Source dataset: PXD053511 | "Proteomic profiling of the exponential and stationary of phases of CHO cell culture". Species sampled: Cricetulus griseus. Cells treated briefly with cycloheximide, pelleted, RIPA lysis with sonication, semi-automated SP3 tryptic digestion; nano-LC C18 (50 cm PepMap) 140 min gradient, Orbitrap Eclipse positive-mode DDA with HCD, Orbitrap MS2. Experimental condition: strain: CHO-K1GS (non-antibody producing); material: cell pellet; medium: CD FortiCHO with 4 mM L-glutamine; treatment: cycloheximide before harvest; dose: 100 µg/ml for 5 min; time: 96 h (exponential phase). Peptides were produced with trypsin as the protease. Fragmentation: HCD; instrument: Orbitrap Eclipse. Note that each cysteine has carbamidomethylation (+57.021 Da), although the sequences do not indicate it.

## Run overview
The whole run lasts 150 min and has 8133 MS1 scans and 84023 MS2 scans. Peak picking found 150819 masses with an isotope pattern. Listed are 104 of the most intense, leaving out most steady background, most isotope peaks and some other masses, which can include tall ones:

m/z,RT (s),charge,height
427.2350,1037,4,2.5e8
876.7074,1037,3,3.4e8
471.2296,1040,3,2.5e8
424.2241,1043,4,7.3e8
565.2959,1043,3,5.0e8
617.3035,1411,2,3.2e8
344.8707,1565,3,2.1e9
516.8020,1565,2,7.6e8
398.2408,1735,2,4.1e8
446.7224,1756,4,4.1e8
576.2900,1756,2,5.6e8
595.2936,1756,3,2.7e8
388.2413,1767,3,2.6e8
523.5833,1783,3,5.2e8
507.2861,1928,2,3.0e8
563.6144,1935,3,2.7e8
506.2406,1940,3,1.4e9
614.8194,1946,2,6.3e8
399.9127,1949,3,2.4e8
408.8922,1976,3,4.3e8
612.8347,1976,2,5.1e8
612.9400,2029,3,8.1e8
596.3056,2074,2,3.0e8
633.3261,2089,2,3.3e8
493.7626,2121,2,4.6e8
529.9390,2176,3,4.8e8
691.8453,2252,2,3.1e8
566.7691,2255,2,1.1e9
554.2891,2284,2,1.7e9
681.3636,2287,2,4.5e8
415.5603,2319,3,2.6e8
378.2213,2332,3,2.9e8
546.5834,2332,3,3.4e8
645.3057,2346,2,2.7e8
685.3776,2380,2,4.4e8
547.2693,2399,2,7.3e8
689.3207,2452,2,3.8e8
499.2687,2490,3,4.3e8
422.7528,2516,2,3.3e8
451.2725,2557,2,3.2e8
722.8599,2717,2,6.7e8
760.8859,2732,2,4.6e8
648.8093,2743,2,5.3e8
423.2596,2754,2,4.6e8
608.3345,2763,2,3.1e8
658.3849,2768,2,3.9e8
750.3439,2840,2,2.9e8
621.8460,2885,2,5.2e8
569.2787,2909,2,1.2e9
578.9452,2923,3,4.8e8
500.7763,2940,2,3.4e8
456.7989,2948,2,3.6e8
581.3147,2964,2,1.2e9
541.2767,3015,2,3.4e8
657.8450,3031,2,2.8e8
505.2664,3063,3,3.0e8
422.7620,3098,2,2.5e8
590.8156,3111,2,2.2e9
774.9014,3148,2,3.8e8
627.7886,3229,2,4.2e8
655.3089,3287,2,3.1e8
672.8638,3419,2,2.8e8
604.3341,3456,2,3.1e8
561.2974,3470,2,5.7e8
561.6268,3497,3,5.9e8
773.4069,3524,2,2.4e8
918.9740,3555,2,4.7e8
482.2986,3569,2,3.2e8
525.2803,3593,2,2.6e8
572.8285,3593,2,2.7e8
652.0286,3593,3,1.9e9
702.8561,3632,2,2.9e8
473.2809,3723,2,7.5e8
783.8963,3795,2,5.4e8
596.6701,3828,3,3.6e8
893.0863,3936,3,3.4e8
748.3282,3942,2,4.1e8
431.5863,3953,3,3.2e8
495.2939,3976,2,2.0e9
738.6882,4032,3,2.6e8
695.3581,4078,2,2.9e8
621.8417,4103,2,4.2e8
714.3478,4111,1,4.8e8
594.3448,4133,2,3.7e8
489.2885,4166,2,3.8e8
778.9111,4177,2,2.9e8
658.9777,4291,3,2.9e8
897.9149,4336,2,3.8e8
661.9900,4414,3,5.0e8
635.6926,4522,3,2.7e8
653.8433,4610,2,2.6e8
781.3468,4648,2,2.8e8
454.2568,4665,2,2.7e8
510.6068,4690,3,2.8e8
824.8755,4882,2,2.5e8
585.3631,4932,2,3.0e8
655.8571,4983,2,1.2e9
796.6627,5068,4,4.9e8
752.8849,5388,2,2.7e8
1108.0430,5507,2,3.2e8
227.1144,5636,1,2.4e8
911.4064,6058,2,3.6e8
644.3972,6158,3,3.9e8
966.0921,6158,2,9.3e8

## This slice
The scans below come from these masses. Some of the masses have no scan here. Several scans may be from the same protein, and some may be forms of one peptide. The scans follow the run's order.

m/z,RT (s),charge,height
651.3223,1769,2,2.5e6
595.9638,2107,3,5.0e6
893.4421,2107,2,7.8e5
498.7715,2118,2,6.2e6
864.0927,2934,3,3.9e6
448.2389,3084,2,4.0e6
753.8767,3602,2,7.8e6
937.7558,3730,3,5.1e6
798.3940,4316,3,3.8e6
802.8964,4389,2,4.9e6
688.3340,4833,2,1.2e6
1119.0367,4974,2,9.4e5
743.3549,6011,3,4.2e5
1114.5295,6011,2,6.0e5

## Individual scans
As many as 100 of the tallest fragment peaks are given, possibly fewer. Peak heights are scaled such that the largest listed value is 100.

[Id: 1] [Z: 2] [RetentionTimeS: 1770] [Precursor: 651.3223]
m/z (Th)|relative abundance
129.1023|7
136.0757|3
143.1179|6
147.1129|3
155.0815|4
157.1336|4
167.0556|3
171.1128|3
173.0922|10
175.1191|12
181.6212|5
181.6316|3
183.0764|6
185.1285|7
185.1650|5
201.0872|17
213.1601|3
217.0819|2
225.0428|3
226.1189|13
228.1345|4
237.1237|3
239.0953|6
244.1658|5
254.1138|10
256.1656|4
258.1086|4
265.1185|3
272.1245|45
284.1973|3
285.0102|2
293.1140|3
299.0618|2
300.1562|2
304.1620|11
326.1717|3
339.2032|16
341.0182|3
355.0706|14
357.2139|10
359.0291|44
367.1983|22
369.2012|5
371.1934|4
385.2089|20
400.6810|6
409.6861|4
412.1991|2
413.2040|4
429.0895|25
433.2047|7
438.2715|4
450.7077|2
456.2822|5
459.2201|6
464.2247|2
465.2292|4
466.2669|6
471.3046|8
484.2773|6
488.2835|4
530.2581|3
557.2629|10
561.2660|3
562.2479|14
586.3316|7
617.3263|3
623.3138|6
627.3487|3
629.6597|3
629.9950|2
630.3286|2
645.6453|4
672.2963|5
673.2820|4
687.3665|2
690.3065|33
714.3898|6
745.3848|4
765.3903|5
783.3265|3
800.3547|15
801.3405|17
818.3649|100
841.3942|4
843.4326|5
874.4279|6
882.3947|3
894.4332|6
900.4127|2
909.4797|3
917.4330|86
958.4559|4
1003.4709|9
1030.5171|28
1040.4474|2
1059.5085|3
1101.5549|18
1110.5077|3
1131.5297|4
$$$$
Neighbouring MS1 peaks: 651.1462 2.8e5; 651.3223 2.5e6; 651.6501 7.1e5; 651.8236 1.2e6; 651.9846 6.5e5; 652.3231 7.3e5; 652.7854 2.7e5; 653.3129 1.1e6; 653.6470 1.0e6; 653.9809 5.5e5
Peptide candidates:
- EAALVQQEEER (0.99)
Fragment annotation: 175.1191 is y(1) | 304.1620 is y(2) | 433.2047 is y(3) | 562.2479 is y(4) | 690.3065 is y(5) | 818.3649 is y(6) | 409.6861 is y(6)++ | 917.4330 is y(7) | 459.2201 is y(7)++ | 1030.5171 is y(8) | 1101.5549 is y(9) | 201.0872 is b(2) | 272.1245 is b(3) | 385.2089 is b(4) | 484.2773 is b(5) | 672.2963 is y(5)-H2O | 673.2820 is y(5)-NH3 | 800.3547 is y(6)-H2O | 801.3405 is y(6)-NH3 | 400.6810 is y(6)-H2O++ | 900.4127 is y(7)-NH3 | 450.7077 is y(7)-NH3++ | 183.0764 is b(2)-H2O | 254.1138 is b(3)-H2O | 367.1983 is b(4)-H2O | 466.2669 is b(5)-H2O | 173.0922 is a(2) | 357.2139 is a(4) | 456.2822 is a(5) | 157.1336 is int AL-CO | 185.1285 is int AL | 185.1650 is int LV-CO | 213.1601 is int LV | 228.1345 is int VQ | 256.1656 is int AAL | 258.1086 is int QE | 284.1973 is int ALV
Probable second peptide in the scan: ASLHQDLETDEQDARPK [z=3] - 147.1129 is y(1) | 244.1658 is y(2) | 471.3046 is y(4) | 586.3316 is y(5) | 714.3898 is y(6) | 765.3903 is b(7) | 843.4326 is y(7) | 894.4332 is b(8) | 958.4559 is y(8) | 1059.5085 is y(9) | 1110.5077 is b(10)

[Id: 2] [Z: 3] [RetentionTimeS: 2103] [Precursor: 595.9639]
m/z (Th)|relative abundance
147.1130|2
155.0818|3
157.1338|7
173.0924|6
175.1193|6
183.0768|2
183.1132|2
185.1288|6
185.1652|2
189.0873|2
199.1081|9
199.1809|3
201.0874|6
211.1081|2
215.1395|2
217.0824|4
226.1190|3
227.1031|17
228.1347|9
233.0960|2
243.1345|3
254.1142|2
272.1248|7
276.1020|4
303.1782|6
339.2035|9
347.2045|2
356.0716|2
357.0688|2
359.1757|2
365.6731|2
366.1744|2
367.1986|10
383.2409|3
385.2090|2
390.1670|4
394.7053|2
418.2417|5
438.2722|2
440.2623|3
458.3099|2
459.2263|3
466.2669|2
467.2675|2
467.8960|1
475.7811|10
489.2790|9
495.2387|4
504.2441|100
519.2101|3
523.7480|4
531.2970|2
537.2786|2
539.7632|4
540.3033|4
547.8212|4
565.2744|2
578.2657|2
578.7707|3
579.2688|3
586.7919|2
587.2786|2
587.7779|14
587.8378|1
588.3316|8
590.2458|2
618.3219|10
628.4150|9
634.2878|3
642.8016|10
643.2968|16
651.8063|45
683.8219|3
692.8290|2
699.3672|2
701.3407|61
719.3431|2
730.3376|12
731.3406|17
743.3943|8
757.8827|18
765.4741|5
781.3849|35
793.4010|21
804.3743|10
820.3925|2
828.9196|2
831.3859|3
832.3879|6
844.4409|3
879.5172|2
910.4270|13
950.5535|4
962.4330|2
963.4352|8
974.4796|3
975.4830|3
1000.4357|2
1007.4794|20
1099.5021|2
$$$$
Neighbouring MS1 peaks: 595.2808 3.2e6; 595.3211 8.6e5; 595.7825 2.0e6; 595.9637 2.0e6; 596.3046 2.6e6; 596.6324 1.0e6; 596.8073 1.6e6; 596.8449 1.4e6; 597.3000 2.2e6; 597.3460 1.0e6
Compared with scan 1, the neutral mass is about 484.24 Da heavier. The peaks in common include that scan's b(2), b(3), b(4) and y(1). Moved by the same mass, divided by the ion's charge: that scan's y(6)++ to 651.8063 (y(10)++ here), y(7)++ to 701.3407 (y(11)++ here).
Peptide candidates:
- EAALVQQEEERAEQR (0.99)
Fragment annotation: 175.1193 is y(1) | 303.1782 is y(2) | 394.7053 is y(6)++ | 459.2263 is y(7)++ | 523.7480 is y(8)++ | 587.7779 is y(9)++ | 651.8063 is y(10)++ | 701.3407 is y(11)++ | 757.8827 is y(12)++ | 793.4010 is y(13)++ | 828.9196 is y(14)++ | 201.0874 is b(2) | 272.1248 is b(3) | 385.2090 is b(4) | 578.7707 is y(9)-H2O++ | 579.2688 is y(9)-NH3++ | 642.8016 is y(10)-H2O++ | 643.2968 is y(10)-NH3++ | 692.8290 is y(11)-NH3++ | 183.0768 is b(2)-H2O | 254.1142 is b(3)-H2O | 367.1986 is b(4)-H2O | 466.2669 is b(5)-H2O | 173.0924 is a(2)
Probable second peptide in the scan: LAPEYEAAATR [z=2] - 185.1288 is b(2) | 347.2045 is y(3) | 418.2417 is y(4) | 489.2790 is y(5) | 618.3219 is y(6) | 781.3849 is y(7) | 910.4270 is y(8) | 1007.4794 is y(9)

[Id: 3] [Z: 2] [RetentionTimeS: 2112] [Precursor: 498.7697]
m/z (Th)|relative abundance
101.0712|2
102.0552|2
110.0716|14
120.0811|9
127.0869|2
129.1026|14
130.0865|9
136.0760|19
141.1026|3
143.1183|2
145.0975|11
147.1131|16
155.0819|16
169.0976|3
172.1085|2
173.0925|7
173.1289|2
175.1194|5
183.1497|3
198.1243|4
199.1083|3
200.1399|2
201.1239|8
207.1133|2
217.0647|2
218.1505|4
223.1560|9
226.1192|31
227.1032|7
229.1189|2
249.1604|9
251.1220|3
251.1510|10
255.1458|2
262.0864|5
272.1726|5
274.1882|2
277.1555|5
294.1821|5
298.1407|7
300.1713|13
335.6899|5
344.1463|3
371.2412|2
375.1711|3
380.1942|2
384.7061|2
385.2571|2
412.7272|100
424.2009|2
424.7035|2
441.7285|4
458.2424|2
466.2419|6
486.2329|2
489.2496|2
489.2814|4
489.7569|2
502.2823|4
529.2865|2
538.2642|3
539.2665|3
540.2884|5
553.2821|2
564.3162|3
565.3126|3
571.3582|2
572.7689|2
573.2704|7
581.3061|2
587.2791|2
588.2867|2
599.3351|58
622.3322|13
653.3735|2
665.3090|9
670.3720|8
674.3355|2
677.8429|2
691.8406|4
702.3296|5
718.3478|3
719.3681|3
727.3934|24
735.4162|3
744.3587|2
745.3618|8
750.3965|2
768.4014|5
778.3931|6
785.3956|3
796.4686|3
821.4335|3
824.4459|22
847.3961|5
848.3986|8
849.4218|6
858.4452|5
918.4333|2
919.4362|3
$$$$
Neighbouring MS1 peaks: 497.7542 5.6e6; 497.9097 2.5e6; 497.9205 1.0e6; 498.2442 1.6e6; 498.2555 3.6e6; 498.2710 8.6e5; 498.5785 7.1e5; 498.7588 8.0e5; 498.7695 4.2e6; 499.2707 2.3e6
Peptide candidates:
- TAPGAPMVPR (0.99)
Fragment annotation: 175.1194 is y(1) | 272.1726 is y(2) | 371.2412 is y(3) | 502.2823 is y(4) | 599.3351 is y(5) | 300.1713 is y(5)++ | 670.3720 is y(6) | 335.6899 is y(6)++ | 727.3934 is y(7) | 824.4459 is y(8) | 412.7272 is y(8)++ | 173.0925 is b(2) | 255.1458 is y(2)-NH3 | 155.0819 is b(2)-H2O | 380.1942 is b(5)-H2O | 145.0975 is a(2) | 141.1026 is int AP-CO | 169.0976 is int AP | 226.1192 is int APG | 553.2821 is int PGAPMV
Probable second peptide in the scan: IYAPEAPYTSHDK [z=3] - 147.1131 is y(1) | 277.1555 is b(2) | 486.2329 is y(4) | 587.2791 is y(5) | 847.3961 is y(7) | 918.4333 is y(8)

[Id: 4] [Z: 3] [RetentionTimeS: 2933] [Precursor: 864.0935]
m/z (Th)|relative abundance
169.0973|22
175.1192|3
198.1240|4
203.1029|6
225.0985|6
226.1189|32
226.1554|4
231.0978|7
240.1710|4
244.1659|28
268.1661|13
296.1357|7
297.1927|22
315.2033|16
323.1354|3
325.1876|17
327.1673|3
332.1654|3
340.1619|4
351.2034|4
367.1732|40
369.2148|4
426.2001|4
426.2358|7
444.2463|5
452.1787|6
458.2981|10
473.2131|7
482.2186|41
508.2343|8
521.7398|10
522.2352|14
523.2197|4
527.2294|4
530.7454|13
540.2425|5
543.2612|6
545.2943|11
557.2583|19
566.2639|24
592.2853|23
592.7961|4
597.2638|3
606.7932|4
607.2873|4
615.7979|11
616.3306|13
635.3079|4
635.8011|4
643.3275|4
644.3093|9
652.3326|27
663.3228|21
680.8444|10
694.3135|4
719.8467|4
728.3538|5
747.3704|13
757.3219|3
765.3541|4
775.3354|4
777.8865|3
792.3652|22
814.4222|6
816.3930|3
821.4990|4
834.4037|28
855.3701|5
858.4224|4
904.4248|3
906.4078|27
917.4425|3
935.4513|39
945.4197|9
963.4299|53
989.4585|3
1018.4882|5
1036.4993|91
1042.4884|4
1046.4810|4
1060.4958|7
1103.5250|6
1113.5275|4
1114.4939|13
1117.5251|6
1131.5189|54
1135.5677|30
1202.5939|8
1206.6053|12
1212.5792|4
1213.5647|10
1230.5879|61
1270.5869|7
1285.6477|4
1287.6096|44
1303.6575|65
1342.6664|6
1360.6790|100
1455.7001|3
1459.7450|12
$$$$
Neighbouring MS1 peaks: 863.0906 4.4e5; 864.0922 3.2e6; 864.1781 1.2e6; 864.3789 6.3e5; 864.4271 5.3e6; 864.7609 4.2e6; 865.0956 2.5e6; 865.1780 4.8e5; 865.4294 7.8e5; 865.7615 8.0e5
Peptide candidates:
- HSAAPQAENGPAVGPAVTTSMATEAPK (0.99)
Fragment annotation: 244.1659 is y(2) | 315.2033 is y(3) | 444.2463 is y(4) | 545.2943 is y(5) | 616.3306 is y(6) | 747.3704 is y(7) | 834.4037 is y(8) | 935.4513 is y(9) | 1036.4993 is y(10) | 1135.5677 is y(11) | 1206.6053 is y(12) | 1303.6575 is y(13) | 652.3326 is y(13)++ | 1360.6790 is y(14) | 680.8444 is y(14)++ | 1459.7450 is y(15) | 814.4222 is y(17)++ | 225.0985 is b(2) | 296.1357 is b(3) | 367.1732 is b(4) | 592.2853 is b(6) | 663.3228 is b(7) | 332.1654 is b(7)++ | 792.3652 is b(8) | 906.4078 is b(9) | 963.4299 is b(10) | 482.2186 is b(10)++ | 530.7454 is b(11)++ | 1131.5189 is b(12) | 566.2639 is b(12)++ | 1230.5879 is b(13) | 615.7979 is b(13)++ | 1287.6096 is b(14) | 644.3093 is b(14)++ | 1455.7001 is b(16) | 728.3538 is b(16)++ | 777.8865 is b(17)++ | 226.1554 is y(2)-H2O | 297.1927 is y(3)-H2O | 426.2358 is y(4)-H2O | 816.3930 is y(8)-H2O | 917.4425 is y(9)-H2O | 1018.4882 is y(10)-H2O | 1285.6477 is y(13)-H2O | 643.3275 is y(13)-H2O++ | 1342.6664 is y(14)-H2O | 775.3354 is b(8)-NH3 | 945.4197 is b(10)-H2O | 473.2131 is b(10)-H2O++ | 521.7398 is b(11)-H2O++ | 522.2352 is b(11)-NH3++ | 1114.4939 is b(12)-NH3 | 557.2583 is b(12)-H2O++ | 1212.5792 is b(13)-H2O | 1213.5647 is b(13)-NH3 | 606.7932 is b(13)-H2O++ | 607.2873 is b(13)-NH3++ | 1270.5869 is b(14)-NH3 | 635.3079 is b(14)-H2O++ | 635.8011 is b(14)-NH3++ | 719.8467 is b(16)-NH3++ | 1103.5250 is a(12) | 1202.5939 is a(13) | 858.4224 is precursor-NH3+++ | 169.0973 is int AP | 198.1240 is int PQ-CO | 203.1029 is int TT | 226.1189 is int PQ | 231.0978 is int TE | 268.1661 is int PAV | 325.1876 is int GPAV | 327.1673 is int SAAP | 340.1619 is int NGPA | 369.2148 is int PAVT | 426.2001 is int PQAE | 540.2425 is int PQAEN | 597.2638 is int PQAENG

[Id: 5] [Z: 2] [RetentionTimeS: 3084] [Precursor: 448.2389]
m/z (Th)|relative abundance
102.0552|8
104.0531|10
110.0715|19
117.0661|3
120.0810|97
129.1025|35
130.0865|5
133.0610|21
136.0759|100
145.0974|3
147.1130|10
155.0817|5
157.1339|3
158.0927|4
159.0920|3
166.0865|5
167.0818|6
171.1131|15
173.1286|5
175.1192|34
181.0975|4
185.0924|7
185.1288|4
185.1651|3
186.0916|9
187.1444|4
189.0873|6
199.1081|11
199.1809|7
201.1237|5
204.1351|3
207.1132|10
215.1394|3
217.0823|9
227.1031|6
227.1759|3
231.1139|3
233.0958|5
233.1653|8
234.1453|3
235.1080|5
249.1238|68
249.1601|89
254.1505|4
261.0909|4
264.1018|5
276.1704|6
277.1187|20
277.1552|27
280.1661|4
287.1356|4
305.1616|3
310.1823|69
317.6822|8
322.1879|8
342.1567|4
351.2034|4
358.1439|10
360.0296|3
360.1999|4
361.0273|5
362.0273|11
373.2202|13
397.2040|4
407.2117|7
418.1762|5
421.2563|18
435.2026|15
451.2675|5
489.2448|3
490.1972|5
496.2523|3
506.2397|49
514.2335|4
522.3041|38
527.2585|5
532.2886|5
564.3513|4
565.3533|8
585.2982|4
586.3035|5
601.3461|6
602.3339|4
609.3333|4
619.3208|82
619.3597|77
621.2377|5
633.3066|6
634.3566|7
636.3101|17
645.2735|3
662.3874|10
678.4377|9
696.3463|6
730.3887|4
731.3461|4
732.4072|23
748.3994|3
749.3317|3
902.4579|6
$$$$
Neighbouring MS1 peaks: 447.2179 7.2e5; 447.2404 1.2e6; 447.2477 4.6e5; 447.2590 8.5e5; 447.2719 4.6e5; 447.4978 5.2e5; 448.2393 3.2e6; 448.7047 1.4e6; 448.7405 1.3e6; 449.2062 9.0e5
Peptide candidates:
- YLLAMER (0.85)
- another sequence or form (0.15)
Fragment annotation: 175.1192 is y(1) | 435.2026 is y(3) | 506.2397 is y(4) | 619.3208 is y(5) | 732.4072 is y(6) | 277.1552 is b(2) | 158.0927 is y(1)-NH3 | 287.1356 is y(2)-NH3 | 418.1762 is y(3)-NH3 | 249.1601 is a(2) | 102.0552 is imm(E) | 104.0531 is imm(M) | 136.0759 is imm(Y)

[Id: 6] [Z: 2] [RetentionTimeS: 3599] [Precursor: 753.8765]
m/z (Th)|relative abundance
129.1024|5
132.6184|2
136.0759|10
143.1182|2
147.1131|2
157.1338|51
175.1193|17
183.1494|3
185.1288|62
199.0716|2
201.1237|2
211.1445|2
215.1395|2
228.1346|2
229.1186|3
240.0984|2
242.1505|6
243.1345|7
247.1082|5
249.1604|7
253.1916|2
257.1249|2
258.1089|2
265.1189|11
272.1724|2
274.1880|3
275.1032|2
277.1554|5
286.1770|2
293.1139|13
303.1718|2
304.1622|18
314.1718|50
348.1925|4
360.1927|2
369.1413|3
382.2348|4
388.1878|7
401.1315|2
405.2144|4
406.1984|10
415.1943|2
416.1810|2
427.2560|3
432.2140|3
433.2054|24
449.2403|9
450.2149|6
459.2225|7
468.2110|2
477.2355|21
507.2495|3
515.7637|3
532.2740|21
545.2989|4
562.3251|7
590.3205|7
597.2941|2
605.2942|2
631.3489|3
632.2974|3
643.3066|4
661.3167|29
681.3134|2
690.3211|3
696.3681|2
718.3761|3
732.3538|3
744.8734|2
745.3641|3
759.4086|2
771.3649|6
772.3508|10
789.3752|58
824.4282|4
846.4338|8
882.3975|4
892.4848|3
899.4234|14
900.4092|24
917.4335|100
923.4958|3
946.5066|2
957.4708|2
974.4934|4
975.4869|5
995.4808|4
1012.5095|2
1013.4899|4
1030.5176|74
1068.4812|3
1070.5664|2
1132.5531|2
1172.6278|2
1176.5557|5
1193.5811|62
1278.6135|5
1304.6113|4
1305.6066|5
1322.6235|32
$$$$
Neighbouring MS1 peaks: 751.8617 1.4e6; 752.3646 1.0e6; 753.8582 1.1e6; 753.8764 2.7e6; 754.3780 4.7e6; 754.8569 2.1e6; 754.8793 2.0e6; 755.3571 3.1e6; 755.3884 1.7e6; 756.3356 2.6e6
Peptide candidates:
- ALEYLQQEVEER (0.99)
Fragment annotation: 175.1193 is y(1) | 304.1622 is y(2) | 433.2054 is y(3) | 532.2740 is y(4) | 661.3167 is y(5) | 789.3752 is y(6) | 917.4335 is y(7) | 459.2225 is y(7)++ | 1030.5176 is y(8) | 515.7637 is y(8)++ | 1193.5811 is y(9) | 597.2941 is y(9)++ | 1322.6235 is y(10) | 185.1288 is b(2) | 314.1718 is b(3) | 477.2355 is b(4) | 590.3205 is b(5) | 718.3761 is b(6) | 846.4338 is b(7) | 975.4869 is b(8) | 415.1943 is y(3)-H2O | 416.1810 is y(3)-NH3 | 643.3066 is y(5)-H2O | 771.3649 is y(6)-H2O | 772.3508 is y(6)-NH3 | 899.4234 is y(7)-H2O | 900.4092 is y(7)-NH3 | 450.2149 is y(7)-H2O++ | 1012.5095 is y(8)-H2O | 1013.4899 is y(8)-NH3 | 507.2495 is y(8)-NH3++ | 1176.5557 is y(9)-NH3 | 1304.6113 is y(10)-H2O | 1305.6066 is y(10)-NH3 | 957.4708 is b(8)-H2O | 157.1338 is a(2) | 286.1770 is a(3) | 449.2403 is a(4) | 562.3251 is a(5) | 744.8734 is precursor-H2O++ | 745.3641 is precursor-NH3++ | 201.1237 is int EV-CO | 215.1395 is int LE-CO | 229.1186 is int EV | 240.0984 is int QE-H2O | 242.1505 is int LQ | 243.1345 is int LE | 249.1604 is int YL-CO | 257.1249 is int QQ | 258.1089 is int QE | 265.1189 is int EY-CO | 275.1032 is int EY-H2O | 277.1554 is int YL | 293.1139 is int EY | 388.1878 is int LEY-H2O | 405.2144 is int YLQ | 406.1984 is int LEY | 136.0759 is imm(Y)

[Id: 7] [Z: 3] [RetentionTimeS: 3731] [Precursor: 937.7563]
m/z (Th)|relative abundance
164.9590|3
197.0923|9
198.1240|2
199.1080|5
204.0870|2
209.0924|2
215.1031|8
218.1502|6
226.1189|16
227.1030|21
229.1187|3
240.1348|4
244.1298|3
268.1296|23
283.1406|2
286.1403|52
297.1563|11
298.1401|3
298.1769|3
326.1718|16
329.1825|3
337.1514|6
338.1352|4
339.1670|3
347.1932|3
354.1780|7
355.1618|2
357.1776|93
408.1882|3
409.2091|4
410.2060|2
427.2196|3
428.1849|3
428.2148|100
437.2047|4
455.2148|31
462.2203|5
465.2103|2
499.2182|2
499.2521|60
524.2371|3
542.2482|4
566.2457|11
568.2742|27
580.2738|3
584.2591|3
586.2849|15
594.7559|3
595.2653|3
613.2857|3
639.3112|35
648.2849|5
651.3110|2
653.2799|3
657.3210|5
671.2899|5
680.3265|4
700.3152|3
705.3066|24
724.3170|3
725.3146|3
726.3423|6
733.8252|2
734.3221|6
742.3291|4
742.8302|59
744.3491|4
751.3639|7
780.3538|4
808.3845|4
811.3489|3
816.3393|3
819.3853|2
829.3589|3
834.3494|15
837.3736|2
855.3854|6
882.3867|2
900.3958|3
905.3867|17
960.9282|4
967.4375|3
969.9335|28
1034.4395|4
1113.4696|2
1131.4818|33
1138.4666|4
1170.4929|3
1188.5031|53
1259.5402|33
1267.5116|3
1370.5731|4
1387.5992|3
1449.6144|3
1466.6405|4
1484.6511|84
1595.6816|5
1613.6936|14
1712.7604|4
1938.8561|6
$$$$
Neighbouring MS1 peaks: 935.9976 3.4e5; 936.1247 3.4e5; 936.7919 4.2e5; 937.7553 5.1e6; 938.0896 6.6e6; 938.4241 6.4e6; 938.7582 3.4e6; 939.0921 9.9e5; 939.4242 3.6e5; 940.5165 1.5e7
Peptide candidates:
- (ac)-ATAAAASASEPEVEPQAGPEAEGGEDEAK (0.99)
Fragment annotation: 218.1502 is y(2) | 347.1932 is y(3) | 462.2203 is y(4) | 648.2849 is y(6) | 705.3066 is y(7) | 834.3494 is y(8) | 905.3867 is y(9) | 1131.4818 is y(11) | 566.2457 is y(11)++ | 1188.5031 is y(12) | 594.7559 is y(12)++ | 1259.5402 is y(13) | 1387.5992 is y(14) | 1484.6511 is y(15) | 742.8302 is y(15)++ | 1613.6936 is y(16) | 1712.7604 is y(17) | 1938.8561 is y(19) | 969.9335 is y(19)++ | 215.1031 is b(2) | 286.1403 is b(3) | 357.1776 is b(4) | 428.2148 is b(5) | 499.2521 is b(6) | 586.2849 is b(7) | 657.3210 is b(8) | 744.3491 is b(9) | 329.1825 is y(3)-H2O | 816.3393 is y(8)-H2O | 1170.4929 is y(12)-H2O | 1370.5731 is y(14)-NH3 | 1466.6405 is y(15)-H2O | 733.8252 is y(15)-H2O++ | 734.3221 is y(15)-NH3++ | 1595.6816 is y(16)-H2O | 960.9282 is y(19)-H2O++ | 197.0923 is b(2)-H2O | 268.1296 is b(3)-H2O | 339.1670 is b(4)-H2O | 410.2060 is b(5)-H2O | 568.2742 is b(7)-H2O | 639.3112 is b(8)-H2O | 726.3423 is b(9)-H2O | 855.3854 is b(10)-H2O | 198.1240 is int PQ-CO | 199.1080 is int EP-CO | 209.0924 is int EP-H2O | 226.1189 is int PQ | 227.1030 is int EP | 229.1187 is int EV | 244.1298 is int TAA | 297.1563 is int PQA | 298.1401 is int PEA | 326.1718 is int PEV | 337.1514 is int EPQ-H2O | 354.1780 is int PQAG | 355.1618 is int EPQ | 455.2148 is int EPEV | 580.2738 is int PQAGPE | 680.3265 is int PEVEPQ

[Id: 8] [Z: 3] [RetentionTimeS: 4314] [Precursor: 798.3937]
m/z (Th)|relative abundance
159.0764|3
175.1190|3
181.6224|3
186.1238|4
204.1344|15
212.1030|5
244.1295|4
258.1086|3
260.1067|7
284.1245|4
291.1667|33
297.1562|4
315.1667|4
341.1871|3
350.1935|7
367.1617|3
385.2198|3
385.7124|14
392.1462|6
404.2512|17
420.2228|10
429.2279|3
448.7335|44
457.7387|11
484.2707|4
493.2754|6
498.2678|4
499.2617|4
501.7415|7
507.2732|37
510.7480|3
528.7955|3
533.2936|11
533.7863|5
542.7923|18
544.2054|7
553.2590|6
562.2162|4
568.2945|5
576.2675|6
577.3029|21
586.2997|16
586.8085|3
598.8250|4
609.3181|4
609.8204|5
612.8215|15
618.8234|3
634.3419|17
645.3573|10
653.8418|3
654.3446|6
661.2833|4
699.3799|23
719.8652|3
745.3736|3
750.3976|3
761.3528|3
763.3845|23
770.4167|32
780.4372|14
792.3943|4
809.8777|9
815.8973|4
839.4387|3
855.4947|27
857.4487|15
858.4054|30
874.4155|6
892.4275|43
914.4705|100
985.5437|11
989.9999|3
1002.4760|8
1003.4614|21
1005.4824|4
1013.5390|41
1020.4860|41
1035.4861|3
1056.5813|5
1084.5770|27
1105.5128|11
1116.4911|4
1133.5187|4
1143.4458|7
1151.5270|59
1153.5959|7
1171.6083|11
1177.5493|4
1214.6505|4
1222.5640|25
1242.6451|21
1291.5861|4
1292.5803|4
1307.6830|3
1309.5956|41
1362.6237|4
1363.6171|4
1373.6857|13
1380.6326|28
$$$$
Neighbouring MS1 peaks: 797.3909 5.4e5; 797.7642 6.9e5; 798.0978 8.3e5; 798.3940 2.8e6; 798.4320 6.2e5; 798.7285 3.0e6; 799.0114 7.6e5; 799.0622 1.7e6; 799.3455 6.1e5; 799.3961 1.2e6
Peptide candidates:
- RVENSLASGVASAMQEETELSGK (0.99)
Fragment annotation: 204.1344 is y(2) | 291.1667 is y(3) | 404.2512 is y(4) | 533.2936 is y(5) | 634.3419 is y(6) | 763.3845 is y(7) | 892.4275 is y(8) | 1020.4860 is y(9) | 510.7480 is y(9)++ | 1151.5270 is y(10) | 576.2675 is y(10)++ | 1222.5640 is y(11) | 1309.5956 is y(12) | 1380.6326 is y(13) | 385.2198 is b(3) | 499.2617 is b(4) | 586.2997 is b(5) | 699.3799 is b(6) | 350.1935 is b(6)++ | 770.4167 is b(7) | 385.7124 is b(7)++ | 857.4487 is b(8) | 429.2279 is b(8)++ | 914.4705 is b(9) | 457.7387 is b(9)++ | 1013.5390 is b(10) | 507.2732 is b(10)++ | 1084.5770 is b(11) | 542.7923 is b(11)++ | 1171.6083 is b(12) | 1242.6451 is b(13) | 1373.6857 is b(14) | 815.8973 is b(16)++ | 186.1238 is y(2)-H2O | 745.3736 is y(7)-H2O | 874.4155 is y(8)-H2O | 1002.4760 is y(9)-H2O | 1003.4614 is y(9)-NH3 | 501.7415 is y(9)-H2O++ | 1133.5187 is y(10)-H2O | 1291.5861 is y(12)-H2O | 1292.5803 is y(12)-NH3 | 1362.6237 is y(13)-H2O | 1363.6171 is y(13)-NH3 | 341.1871 is b(6)-H2O++ | 839.4387 is b(8)-H2O | 420.2228 is b(8)-H2O++ | 448.7335 is b(9)-H2O++ | 498.2678 is b(10)-H2O++ | 533.7863 is b(11)-H2O++ | 1153.5959 is b(12)-H2O | 577.3029 is b(12)-H2O++ | 612.8215 is b(13)-H2O++ | 985.5437 is a(10) | 1056.5813 is a(11) | 1214.6505 is a(13) | 792.3943 is precursor-H2O+++ | 159.0764 is int AS | 244.1295 is int SGV | 258.1086 is int QE | 260.1067 is int MQ | 297.1562 is int NSL-H2O | 315.1667 is int NSL

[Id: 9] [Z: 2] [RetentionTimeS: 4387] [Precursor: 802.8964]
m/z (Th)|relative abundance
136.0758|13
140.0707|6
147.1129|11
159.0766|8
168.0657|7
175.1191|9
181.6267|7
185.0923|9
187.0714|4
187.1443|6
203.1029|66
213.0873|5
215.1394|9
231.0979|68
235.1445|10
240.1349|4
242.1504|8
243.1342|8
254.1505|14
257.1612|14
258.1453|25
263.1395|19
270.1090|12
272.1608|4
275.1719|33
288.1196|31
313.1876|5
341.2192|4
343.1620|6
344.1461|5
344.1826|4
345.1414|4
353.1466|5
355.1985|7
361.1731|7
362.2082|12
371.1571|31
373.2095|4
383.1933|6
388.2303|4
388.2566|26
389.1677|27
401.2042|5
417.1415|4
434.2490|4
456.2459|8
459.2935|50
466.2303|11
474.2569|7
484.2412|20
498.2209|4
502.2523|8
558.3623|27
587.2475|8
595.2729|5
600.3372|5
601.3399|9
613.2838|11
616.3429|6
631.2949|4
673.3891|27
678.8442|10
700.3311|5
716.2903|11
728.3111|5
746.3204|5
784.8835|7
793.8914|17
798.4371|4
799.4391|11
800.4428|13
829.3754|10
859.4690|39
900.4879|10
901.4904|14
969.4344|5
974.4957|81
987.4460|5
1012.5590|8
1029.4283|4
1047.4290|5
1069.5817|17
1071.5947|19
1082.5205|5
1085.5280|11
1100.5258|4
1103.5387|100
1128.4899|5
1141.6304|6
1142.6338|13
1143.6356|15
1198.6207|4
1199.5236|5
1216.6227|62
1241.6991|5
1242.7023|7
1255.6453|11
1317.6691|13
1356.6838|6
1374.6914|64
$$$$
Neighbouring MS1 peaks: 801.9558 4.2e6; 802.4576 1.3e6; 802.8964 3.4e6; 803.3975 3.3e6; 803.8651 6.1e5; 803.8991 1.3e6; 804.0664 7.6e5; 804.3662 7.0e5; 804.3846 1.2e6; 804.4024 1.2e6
Peptide candidates:
- TEGTLEDWDVAIQK (0.99)
Fragment annotation: 147.1129 is y(1) | 275.1719 is y(2) | 388.2566 is y(3) | 459.2935 is y(4) | 558.3623 is y(5) | 673.3891 is y(6) | 859.4690 is y(7) | 974.4957 is y(8) | 1103.5387 is y(9) | 1216.6227 is y(10) | 1317.6691 is y(11) | 1374.6914 is y(12) | 231.0979 is b(2) | 288.1196 is b(3) | 389.1677 is b(4) | 502.2523 is b(5) | 631.2949 is b(6) | 746.3204 is b(7) | 1047.4290 is b(9) | 257.1612 is y(2)-H2O | 258.1453 is y(2)-NH3 | 1085.5280 is y(9)-H2O | 1198.6207 is y(10)-H2O | 1356.6838 is y(12)-H2O | 678.8442 is y(12)-H2O++ | 213.0873 is b(2)-H2O | 270.1090 is b(3)-H2O | 371.1571 is b(4)-H2O | 484.2412 is b(5)-H2O | 613.2838 is b(6)-H2O | 728.3111 is b(7)-H2O | 1128.4899 is b(10)-H2O | 1199.5236 is b(11)-H2O | 203.1029 is a(2) | 361.1731 is a(4) | 474.2569 is a(5) | 793.8914 is precursor-H2O++ | 159.0766 is int GT | 187.0714 is int EG | 187.1443 is int TL-CO | 215.1394 is int TL | 242.1504 is int IQ | 243.1342 is int LE | 254.1505 is int GTL-H2O | 272.1608 is int GTL | 313.1876 is int AIQ | 344.1826 is int TLE | 401.2042 is int EGTL | 417.1415 is int DWD

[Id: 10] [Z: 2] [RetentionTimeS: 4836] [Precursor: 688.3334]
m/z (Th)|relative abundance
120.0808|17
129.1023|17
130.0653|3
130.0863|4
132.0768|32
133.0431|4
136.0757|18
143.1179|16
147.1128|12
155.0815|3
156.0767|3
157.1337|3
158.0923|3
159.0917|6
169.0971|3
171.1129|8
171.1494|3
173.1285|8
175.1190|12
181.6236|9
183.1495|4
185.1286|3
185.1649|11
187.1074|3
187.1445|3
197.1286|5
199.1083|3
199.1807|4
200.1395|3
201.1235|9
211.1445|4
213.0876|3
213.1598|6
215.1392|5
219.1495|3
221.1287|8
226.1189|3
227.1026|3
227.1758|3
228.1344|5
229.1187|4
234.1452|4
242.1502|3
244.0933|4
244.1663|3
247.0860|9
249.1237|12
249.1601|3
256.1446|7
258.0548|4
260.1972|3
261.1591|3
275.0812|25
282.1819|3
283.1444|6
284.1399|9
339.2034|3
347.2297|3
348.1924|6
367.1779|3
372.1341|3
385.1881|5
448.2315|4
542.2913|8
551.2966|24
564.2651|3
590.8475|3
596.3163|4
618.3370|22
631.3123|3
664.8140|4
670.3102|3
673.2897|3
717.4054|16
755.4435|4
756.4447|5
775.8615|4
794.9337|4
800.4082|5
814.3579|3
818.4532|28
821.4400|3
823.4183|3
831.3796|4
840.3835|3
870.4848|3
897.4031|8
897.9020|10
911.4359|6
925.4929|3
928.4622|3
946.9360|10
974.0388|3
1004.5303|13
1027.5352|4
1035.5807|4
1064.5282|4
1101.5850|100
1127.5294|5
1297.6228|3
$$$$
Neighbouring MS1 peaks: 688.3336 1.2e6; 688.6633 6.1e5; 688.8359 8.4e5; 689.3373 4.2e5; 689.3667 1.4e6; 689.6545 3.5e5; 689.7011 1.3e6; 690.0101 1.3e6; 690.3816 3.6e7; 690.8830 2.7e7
Peptide candidates:
- NCPWTVGLWSR (0.99)
Fragment annotation: 175.1190 is y(1) | 448.2315 is y(3) | 618.3370 is y(5) | 717.4054 is y(6) | 818.4532 is y(7) | 1004.5303 is y(8) | 1101.5850 is y(9) | 551.2966 is y(9)++ | 631.3123 is y(10)++ | 275.0812 is b(2) | 372.1341 is b(3) | 158.0923 is y(1)-NH3 | 542.2913 is y(9)-H2O++ | 258.0548 is b(2)-NH3 | 247.0860 is a(2) | 367.1779 is int PWT-H2O | 385.1881 is int PWT | 133.0431 is imm(C(cam)) | 159.0917 is imm(W)

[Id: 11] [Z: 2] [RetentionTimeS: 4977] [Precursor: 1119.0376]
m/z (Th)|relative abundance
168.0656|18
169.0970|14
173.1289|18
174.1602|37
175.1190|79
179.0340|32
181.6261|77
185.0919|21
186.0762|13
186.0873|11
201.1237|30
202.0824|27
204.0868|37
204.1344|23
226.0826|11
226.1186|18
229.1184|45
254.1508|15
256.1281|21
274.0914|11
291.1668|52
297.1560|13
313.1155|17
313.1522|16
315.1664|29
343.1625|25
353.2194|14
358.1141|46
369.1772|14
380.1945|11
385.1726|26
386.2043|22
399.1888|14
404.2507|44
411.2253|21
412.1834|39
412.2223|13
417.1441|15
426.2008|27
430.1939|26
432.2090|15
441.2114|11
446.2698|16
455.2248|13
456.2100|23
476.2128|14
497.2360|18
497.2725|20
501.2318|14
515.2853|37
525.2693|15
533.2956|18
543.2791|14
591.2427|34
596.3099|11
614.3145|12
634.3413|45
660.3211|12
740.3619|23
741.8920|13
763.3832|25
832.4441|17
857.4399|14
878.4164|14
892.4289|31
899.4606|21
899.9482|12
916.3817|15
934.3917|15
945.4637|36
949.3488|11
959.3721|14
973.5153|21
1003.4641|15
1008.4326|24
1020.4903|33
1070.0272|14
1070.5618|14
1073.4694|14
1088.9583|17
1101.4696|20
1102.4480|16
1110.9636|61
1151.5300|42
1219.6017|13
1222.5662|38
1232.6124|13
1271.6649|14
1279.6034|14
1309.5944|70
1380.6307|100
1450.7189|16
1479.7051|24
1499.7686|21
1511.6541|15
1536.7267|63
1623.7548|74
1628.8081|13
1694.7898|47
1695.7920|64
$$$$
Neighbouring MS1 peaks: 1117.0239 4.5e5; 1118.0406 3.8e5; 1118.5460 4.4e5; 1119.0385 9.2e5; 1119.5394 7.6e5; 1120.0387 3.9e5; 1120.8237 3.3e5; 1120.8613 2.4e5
Compared with scan 8, this peptide measures about 156.10 Da lighter. Shared peaks include scan 8's y(6), y(7), y(8), y(9), y(10), y(11), y(12) and y(13). Moved by the same mass: that scan's b(3) to 229.1184 (b(2) here), b(4) to 343.1625 (b(3) here), b(5) to 430.1939 (b(4) here), b(6) to 543.2791 (b(5) here), b(7) to 614.3145 (b(6) here).
Peptide candidates:
- VENSLASGVASAMQEETELSGK (0.99)
Fragment annotation: 204.1344 is y(2) | 291.1668 is y(3) | 404.2507 is y(4) | 533.2956 is y(5) | 634.3413 is y(6) | 763.3832 is y(7) | 892.4289 is y(8) | 1020.4903 is y(9) | 1151.5300 is y(10) | 1222.5662 is y(11) | 1309.5944 is y(12) | 1380.6307 is y(13) | 1479.7051 is y(14) | 740.3619 is y(14)++ | 1536.7267 is y(15) | 1623.7548 is y(16) | 1694.7898 is y(17) | 229.1184 is b(2) | 343.1625 is b(3) | 430.1939 is b(4) | 543.2791 is b(5) | 614.3145 is b(6) | 857.4399 is b(9) | 515.2853 is y(5)-H2O | 1003.4641 is y(9)-NH3 | 412.1834 is b(4)-H2O | 525.2693 is b(5)-H2O | 596.3099 is b(6)-H2O | 201.1237 is a(2) | 315.1664 is a(3) | 202.0824 is int NS | 386.2043 is int NSLA | 1695.7920 is y(17) iso1

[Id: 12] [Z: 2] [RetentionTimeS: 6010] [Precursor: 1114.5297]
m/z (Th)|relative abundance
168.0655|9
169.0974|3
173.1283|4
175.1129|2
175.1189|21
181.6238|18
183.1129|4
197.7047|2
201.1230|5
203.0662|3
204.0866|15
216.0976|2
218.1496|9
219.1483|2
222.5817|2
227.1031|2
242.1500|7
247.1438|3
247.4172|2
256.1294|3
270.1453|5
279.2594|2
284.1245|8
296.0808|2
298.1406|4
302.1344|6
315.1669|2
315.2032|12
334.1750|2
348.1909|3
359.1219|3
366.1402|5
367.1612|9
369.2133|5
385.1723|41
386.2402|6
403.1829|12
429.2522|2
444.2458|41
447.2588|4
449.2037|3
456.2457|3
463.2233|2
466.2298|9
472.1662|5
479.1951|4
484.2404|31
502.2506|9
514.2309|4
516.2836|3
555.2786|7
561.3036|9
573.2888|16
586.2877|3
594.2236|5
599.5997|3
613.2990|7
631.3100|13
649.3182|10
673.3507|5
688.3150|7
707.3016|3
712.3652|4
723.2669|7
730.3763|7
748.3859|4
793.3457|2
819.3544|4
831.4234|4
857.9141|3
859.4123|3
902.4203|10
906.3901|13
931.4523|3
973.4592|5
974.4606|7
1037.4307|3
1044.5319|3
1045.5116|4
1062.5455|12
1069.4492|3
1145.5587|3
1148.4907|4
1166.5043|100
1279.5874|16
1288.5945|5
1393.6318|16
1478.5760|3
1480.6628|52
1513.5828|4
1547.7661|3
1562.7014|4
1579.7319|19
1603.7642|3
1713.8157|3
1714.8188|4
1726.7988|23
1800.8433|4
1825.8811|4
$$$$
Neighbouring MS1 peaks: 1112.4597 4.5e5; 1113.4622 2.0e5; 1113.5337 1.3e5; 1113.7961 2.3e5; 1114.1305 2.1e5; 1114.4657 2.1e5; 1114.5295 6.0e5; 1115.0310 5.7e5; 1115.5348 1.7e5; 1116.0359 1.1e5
Peptide candidates:
- DSVTVFVSNLPYSMDEPEAK (0.99)
Fragment annotation: 218.1496 is y(2) | 444.2458 is y(4) | 573.2888 is y(5) | 688.3150 is y(6) | 819.3544 is y(7) | 906.3901 is y(8) | 1069.4492 is y(9) | 1166.5043 is y(10) | 1279.5874 is y(11) | 1393.6318 is y(12) | 1480.6628 is y(13) | 1579.7319 is y(14) | 1726.7988 is y(15) | 1825.8811 is y(16) | 203.0662 is b(2) | 302.1344 is b(3) | 403.1829 is b(4) | 502.2506 is b(5) | 649.3182 is b(6) | 748.3859 is b(7) | 1062.5455 is b(10) | 201.1230 is y(2)-NH3 | 555.2786 is y(5)-H2O | 1148.4907 is y(10)-H2O | 1562.7014 is y(14)-NH3 | 284.1245 is b(3)-H2O | 385.1723 is b(4)-H2O | 484.2404 is b(5)-H2O | 631.3100 is b(6)-H2O | 730.3763 is b(7)-H2O | 931.4523 is b(9)-H2O | 1044.5319 is b(10)-H2O | 1045.5116 is b(10)-NH3 | 219.1483 is int VF-CO | 227.1031 is int EP | 247.1438 is int VF | 298.1406 is int PEA | 315.1669 is int SNL | 334.1750 is int FVS | 348.1909 is int TVF | 447.2588 is int VTVF | 479.1951 is int PYSM | 594.2236 is int PYSMD | 723.2669 is int PYSMDE

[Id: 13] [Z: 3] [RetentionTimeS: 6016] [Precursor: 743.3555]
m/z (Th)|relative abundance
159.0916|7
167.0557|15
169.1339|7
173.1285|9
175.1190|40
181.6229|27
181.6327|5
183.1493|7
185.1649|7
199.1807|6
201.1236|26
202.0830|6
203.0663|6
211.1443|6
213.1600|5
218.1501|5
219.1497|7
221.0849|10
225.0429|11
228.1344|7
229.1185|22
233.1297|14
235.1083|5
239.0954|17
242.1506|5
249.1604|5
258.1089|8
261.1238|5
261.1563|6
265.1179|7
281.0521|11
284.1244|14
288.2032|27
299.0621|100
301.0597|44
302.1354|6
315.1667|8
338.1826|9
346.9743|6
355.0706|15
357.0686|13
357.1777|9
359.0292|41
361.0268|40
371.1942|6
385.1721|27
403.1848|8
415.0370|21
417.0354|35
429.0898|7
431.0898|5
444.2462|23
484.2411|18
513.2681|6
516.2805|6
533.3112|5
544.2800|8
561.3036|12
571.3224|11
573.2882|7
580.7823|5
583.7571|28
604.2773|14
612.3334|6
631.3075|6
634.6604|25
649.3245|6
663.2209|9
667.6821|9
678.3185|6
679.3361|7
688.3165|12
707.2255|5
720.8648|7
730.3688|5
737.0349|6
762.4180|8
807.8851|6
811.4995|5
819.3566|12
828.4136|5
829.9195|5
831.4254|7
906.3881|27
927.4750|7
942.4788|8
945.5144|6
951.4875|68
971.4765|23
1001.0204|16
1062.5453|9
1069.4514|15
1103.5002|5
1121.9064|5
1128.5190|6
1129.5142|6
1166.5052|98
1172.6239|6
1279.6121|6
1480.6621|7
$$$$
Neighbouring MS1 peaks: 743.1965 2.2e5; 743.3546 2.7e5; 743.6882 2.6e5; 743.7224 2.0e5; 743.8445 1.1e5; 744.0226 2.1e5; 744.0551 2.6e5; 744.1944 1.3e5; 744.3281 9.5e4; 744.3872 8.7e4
Same neutral mass as scan 12, in a different charge state and at about the same time. Shared peaks include that scan's y(4), y(5), y(6), y(7), y(8), y(9), y(10) and y(13).
Peptide candidates:
- DSVTVFVSNLPYSMDEPEAK (0.99)
Fragment annotation: 218.1501 is y(2) | 444.2462 is y(4) | 573.2882 is y(5) | 688.3165 is y(6) | 819.3566 is y(7) | 906.3881 is y(8) | 1069.4514 is y(9) | 1166.5052 is y(10) | 583.7571 is y(10)++ | 1480.6621 is y(13) | 203.0663 is b(2) | 302.1354 is b(3) | 403.1848 is b(4) | 649.3245 is b(6) | 1062.5453 is b(10) | 201.1236 is y(2)-NH3 | 284.1244 is b(3)-H2O | 385.1721 is b(4)-H2O | 484.2411 is b(5)-H2O | 631.3075 is b(6)-H2O | 315.1667 is int SNL

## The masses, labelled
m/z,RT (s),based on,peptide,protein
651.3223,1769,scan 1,EAALVQQEEER,"Spliceosome associated factor 3, U4/U6 recycling protein (A0A9J7FYV1)"
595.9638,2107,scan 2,EAALVQQEEERAEQR,"Spliceosome associated factor 3, U4/U6 recycling protein (A0A9J7FYV1)"
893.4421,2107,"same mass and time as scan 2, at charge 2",EAALVQQEEERAEQR,"Spliceosome associated factor 3, U4/U6 recycling protein (A0A9J7FYV1)"
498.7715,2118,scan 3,TAPGAPMVPR,"Spliceosome associated factor 3, U4/U6 recycling protein (A0A9J7FYV1)"
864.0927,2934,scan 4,HSAAPQAENGPAVGPAVTTSMATEAPK,"Spliceosome associated factor 3, U4/U6 recycling protein (A0A9J7FYV1)"
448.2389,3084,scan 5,YLLAMER,"Spliceosome associated factor 3, U4/U6 recycling protein (A0A9J7FYV1)"
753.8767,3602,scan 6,ALEYLQQEVEER,"Spliceosome associated factor 3, U4/U6 recycling protein (A0A9J7FYV1)"
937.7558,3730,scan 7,(ac)-ATAAAASASEPEVEPQAGPEAEGGEDEAK,"Spliceosome associated factor 3, U4/U6 recycling protein (A0A9J7FYV1)"
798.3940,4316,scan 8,RVENSLASGVASAMQEETELSGK,"Spliceosome associated factor 3, U4/U6 recycling protein (A0A9J7FYV1)"
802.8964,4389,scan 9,TEGTLEDWDVAIQK,"Spliceosome associated factor 3, U4/U6 recycling protein (A0A9J7FYV1)"
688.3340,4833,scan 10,NCPWTVGLWSR,"Spliceosome associated factor 3, U4/U6 recycling protein (A0A9J7FYV1)"
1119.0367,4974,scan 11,VENSLASGVASAMQEETELSGK,"Spliceosome associated factor 3, U4/U6 recycling protein (A0A9J7FYV1)"
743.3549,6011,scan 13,DSVTVFVSNLPYSMDEPEAK,"Spliceosome associated factor 3, U4/U6 recycling protein (A0A9J7FYV1)"
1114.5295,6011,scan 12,DSVTVFVSNLPYSMDEPEAK,"Spliceosome associated factor 3, U4/U6 recycling protein (A0A9J7FYV1)"

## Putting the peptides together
- Scans 1, 2, 3, 4, 5, 6, 7, 8, 9, 10, 11, 12 and 13: 12 peptides of Spliceosome associated factor 3, U4/U6 recycling protein (LOC100762447, A0A9J7FYV1). These scans cover residues 2-30, 393-410, 471-482, 574-587, 606-620, 665-687, 720-739, 909-918 and 941-967 of its 980 residues.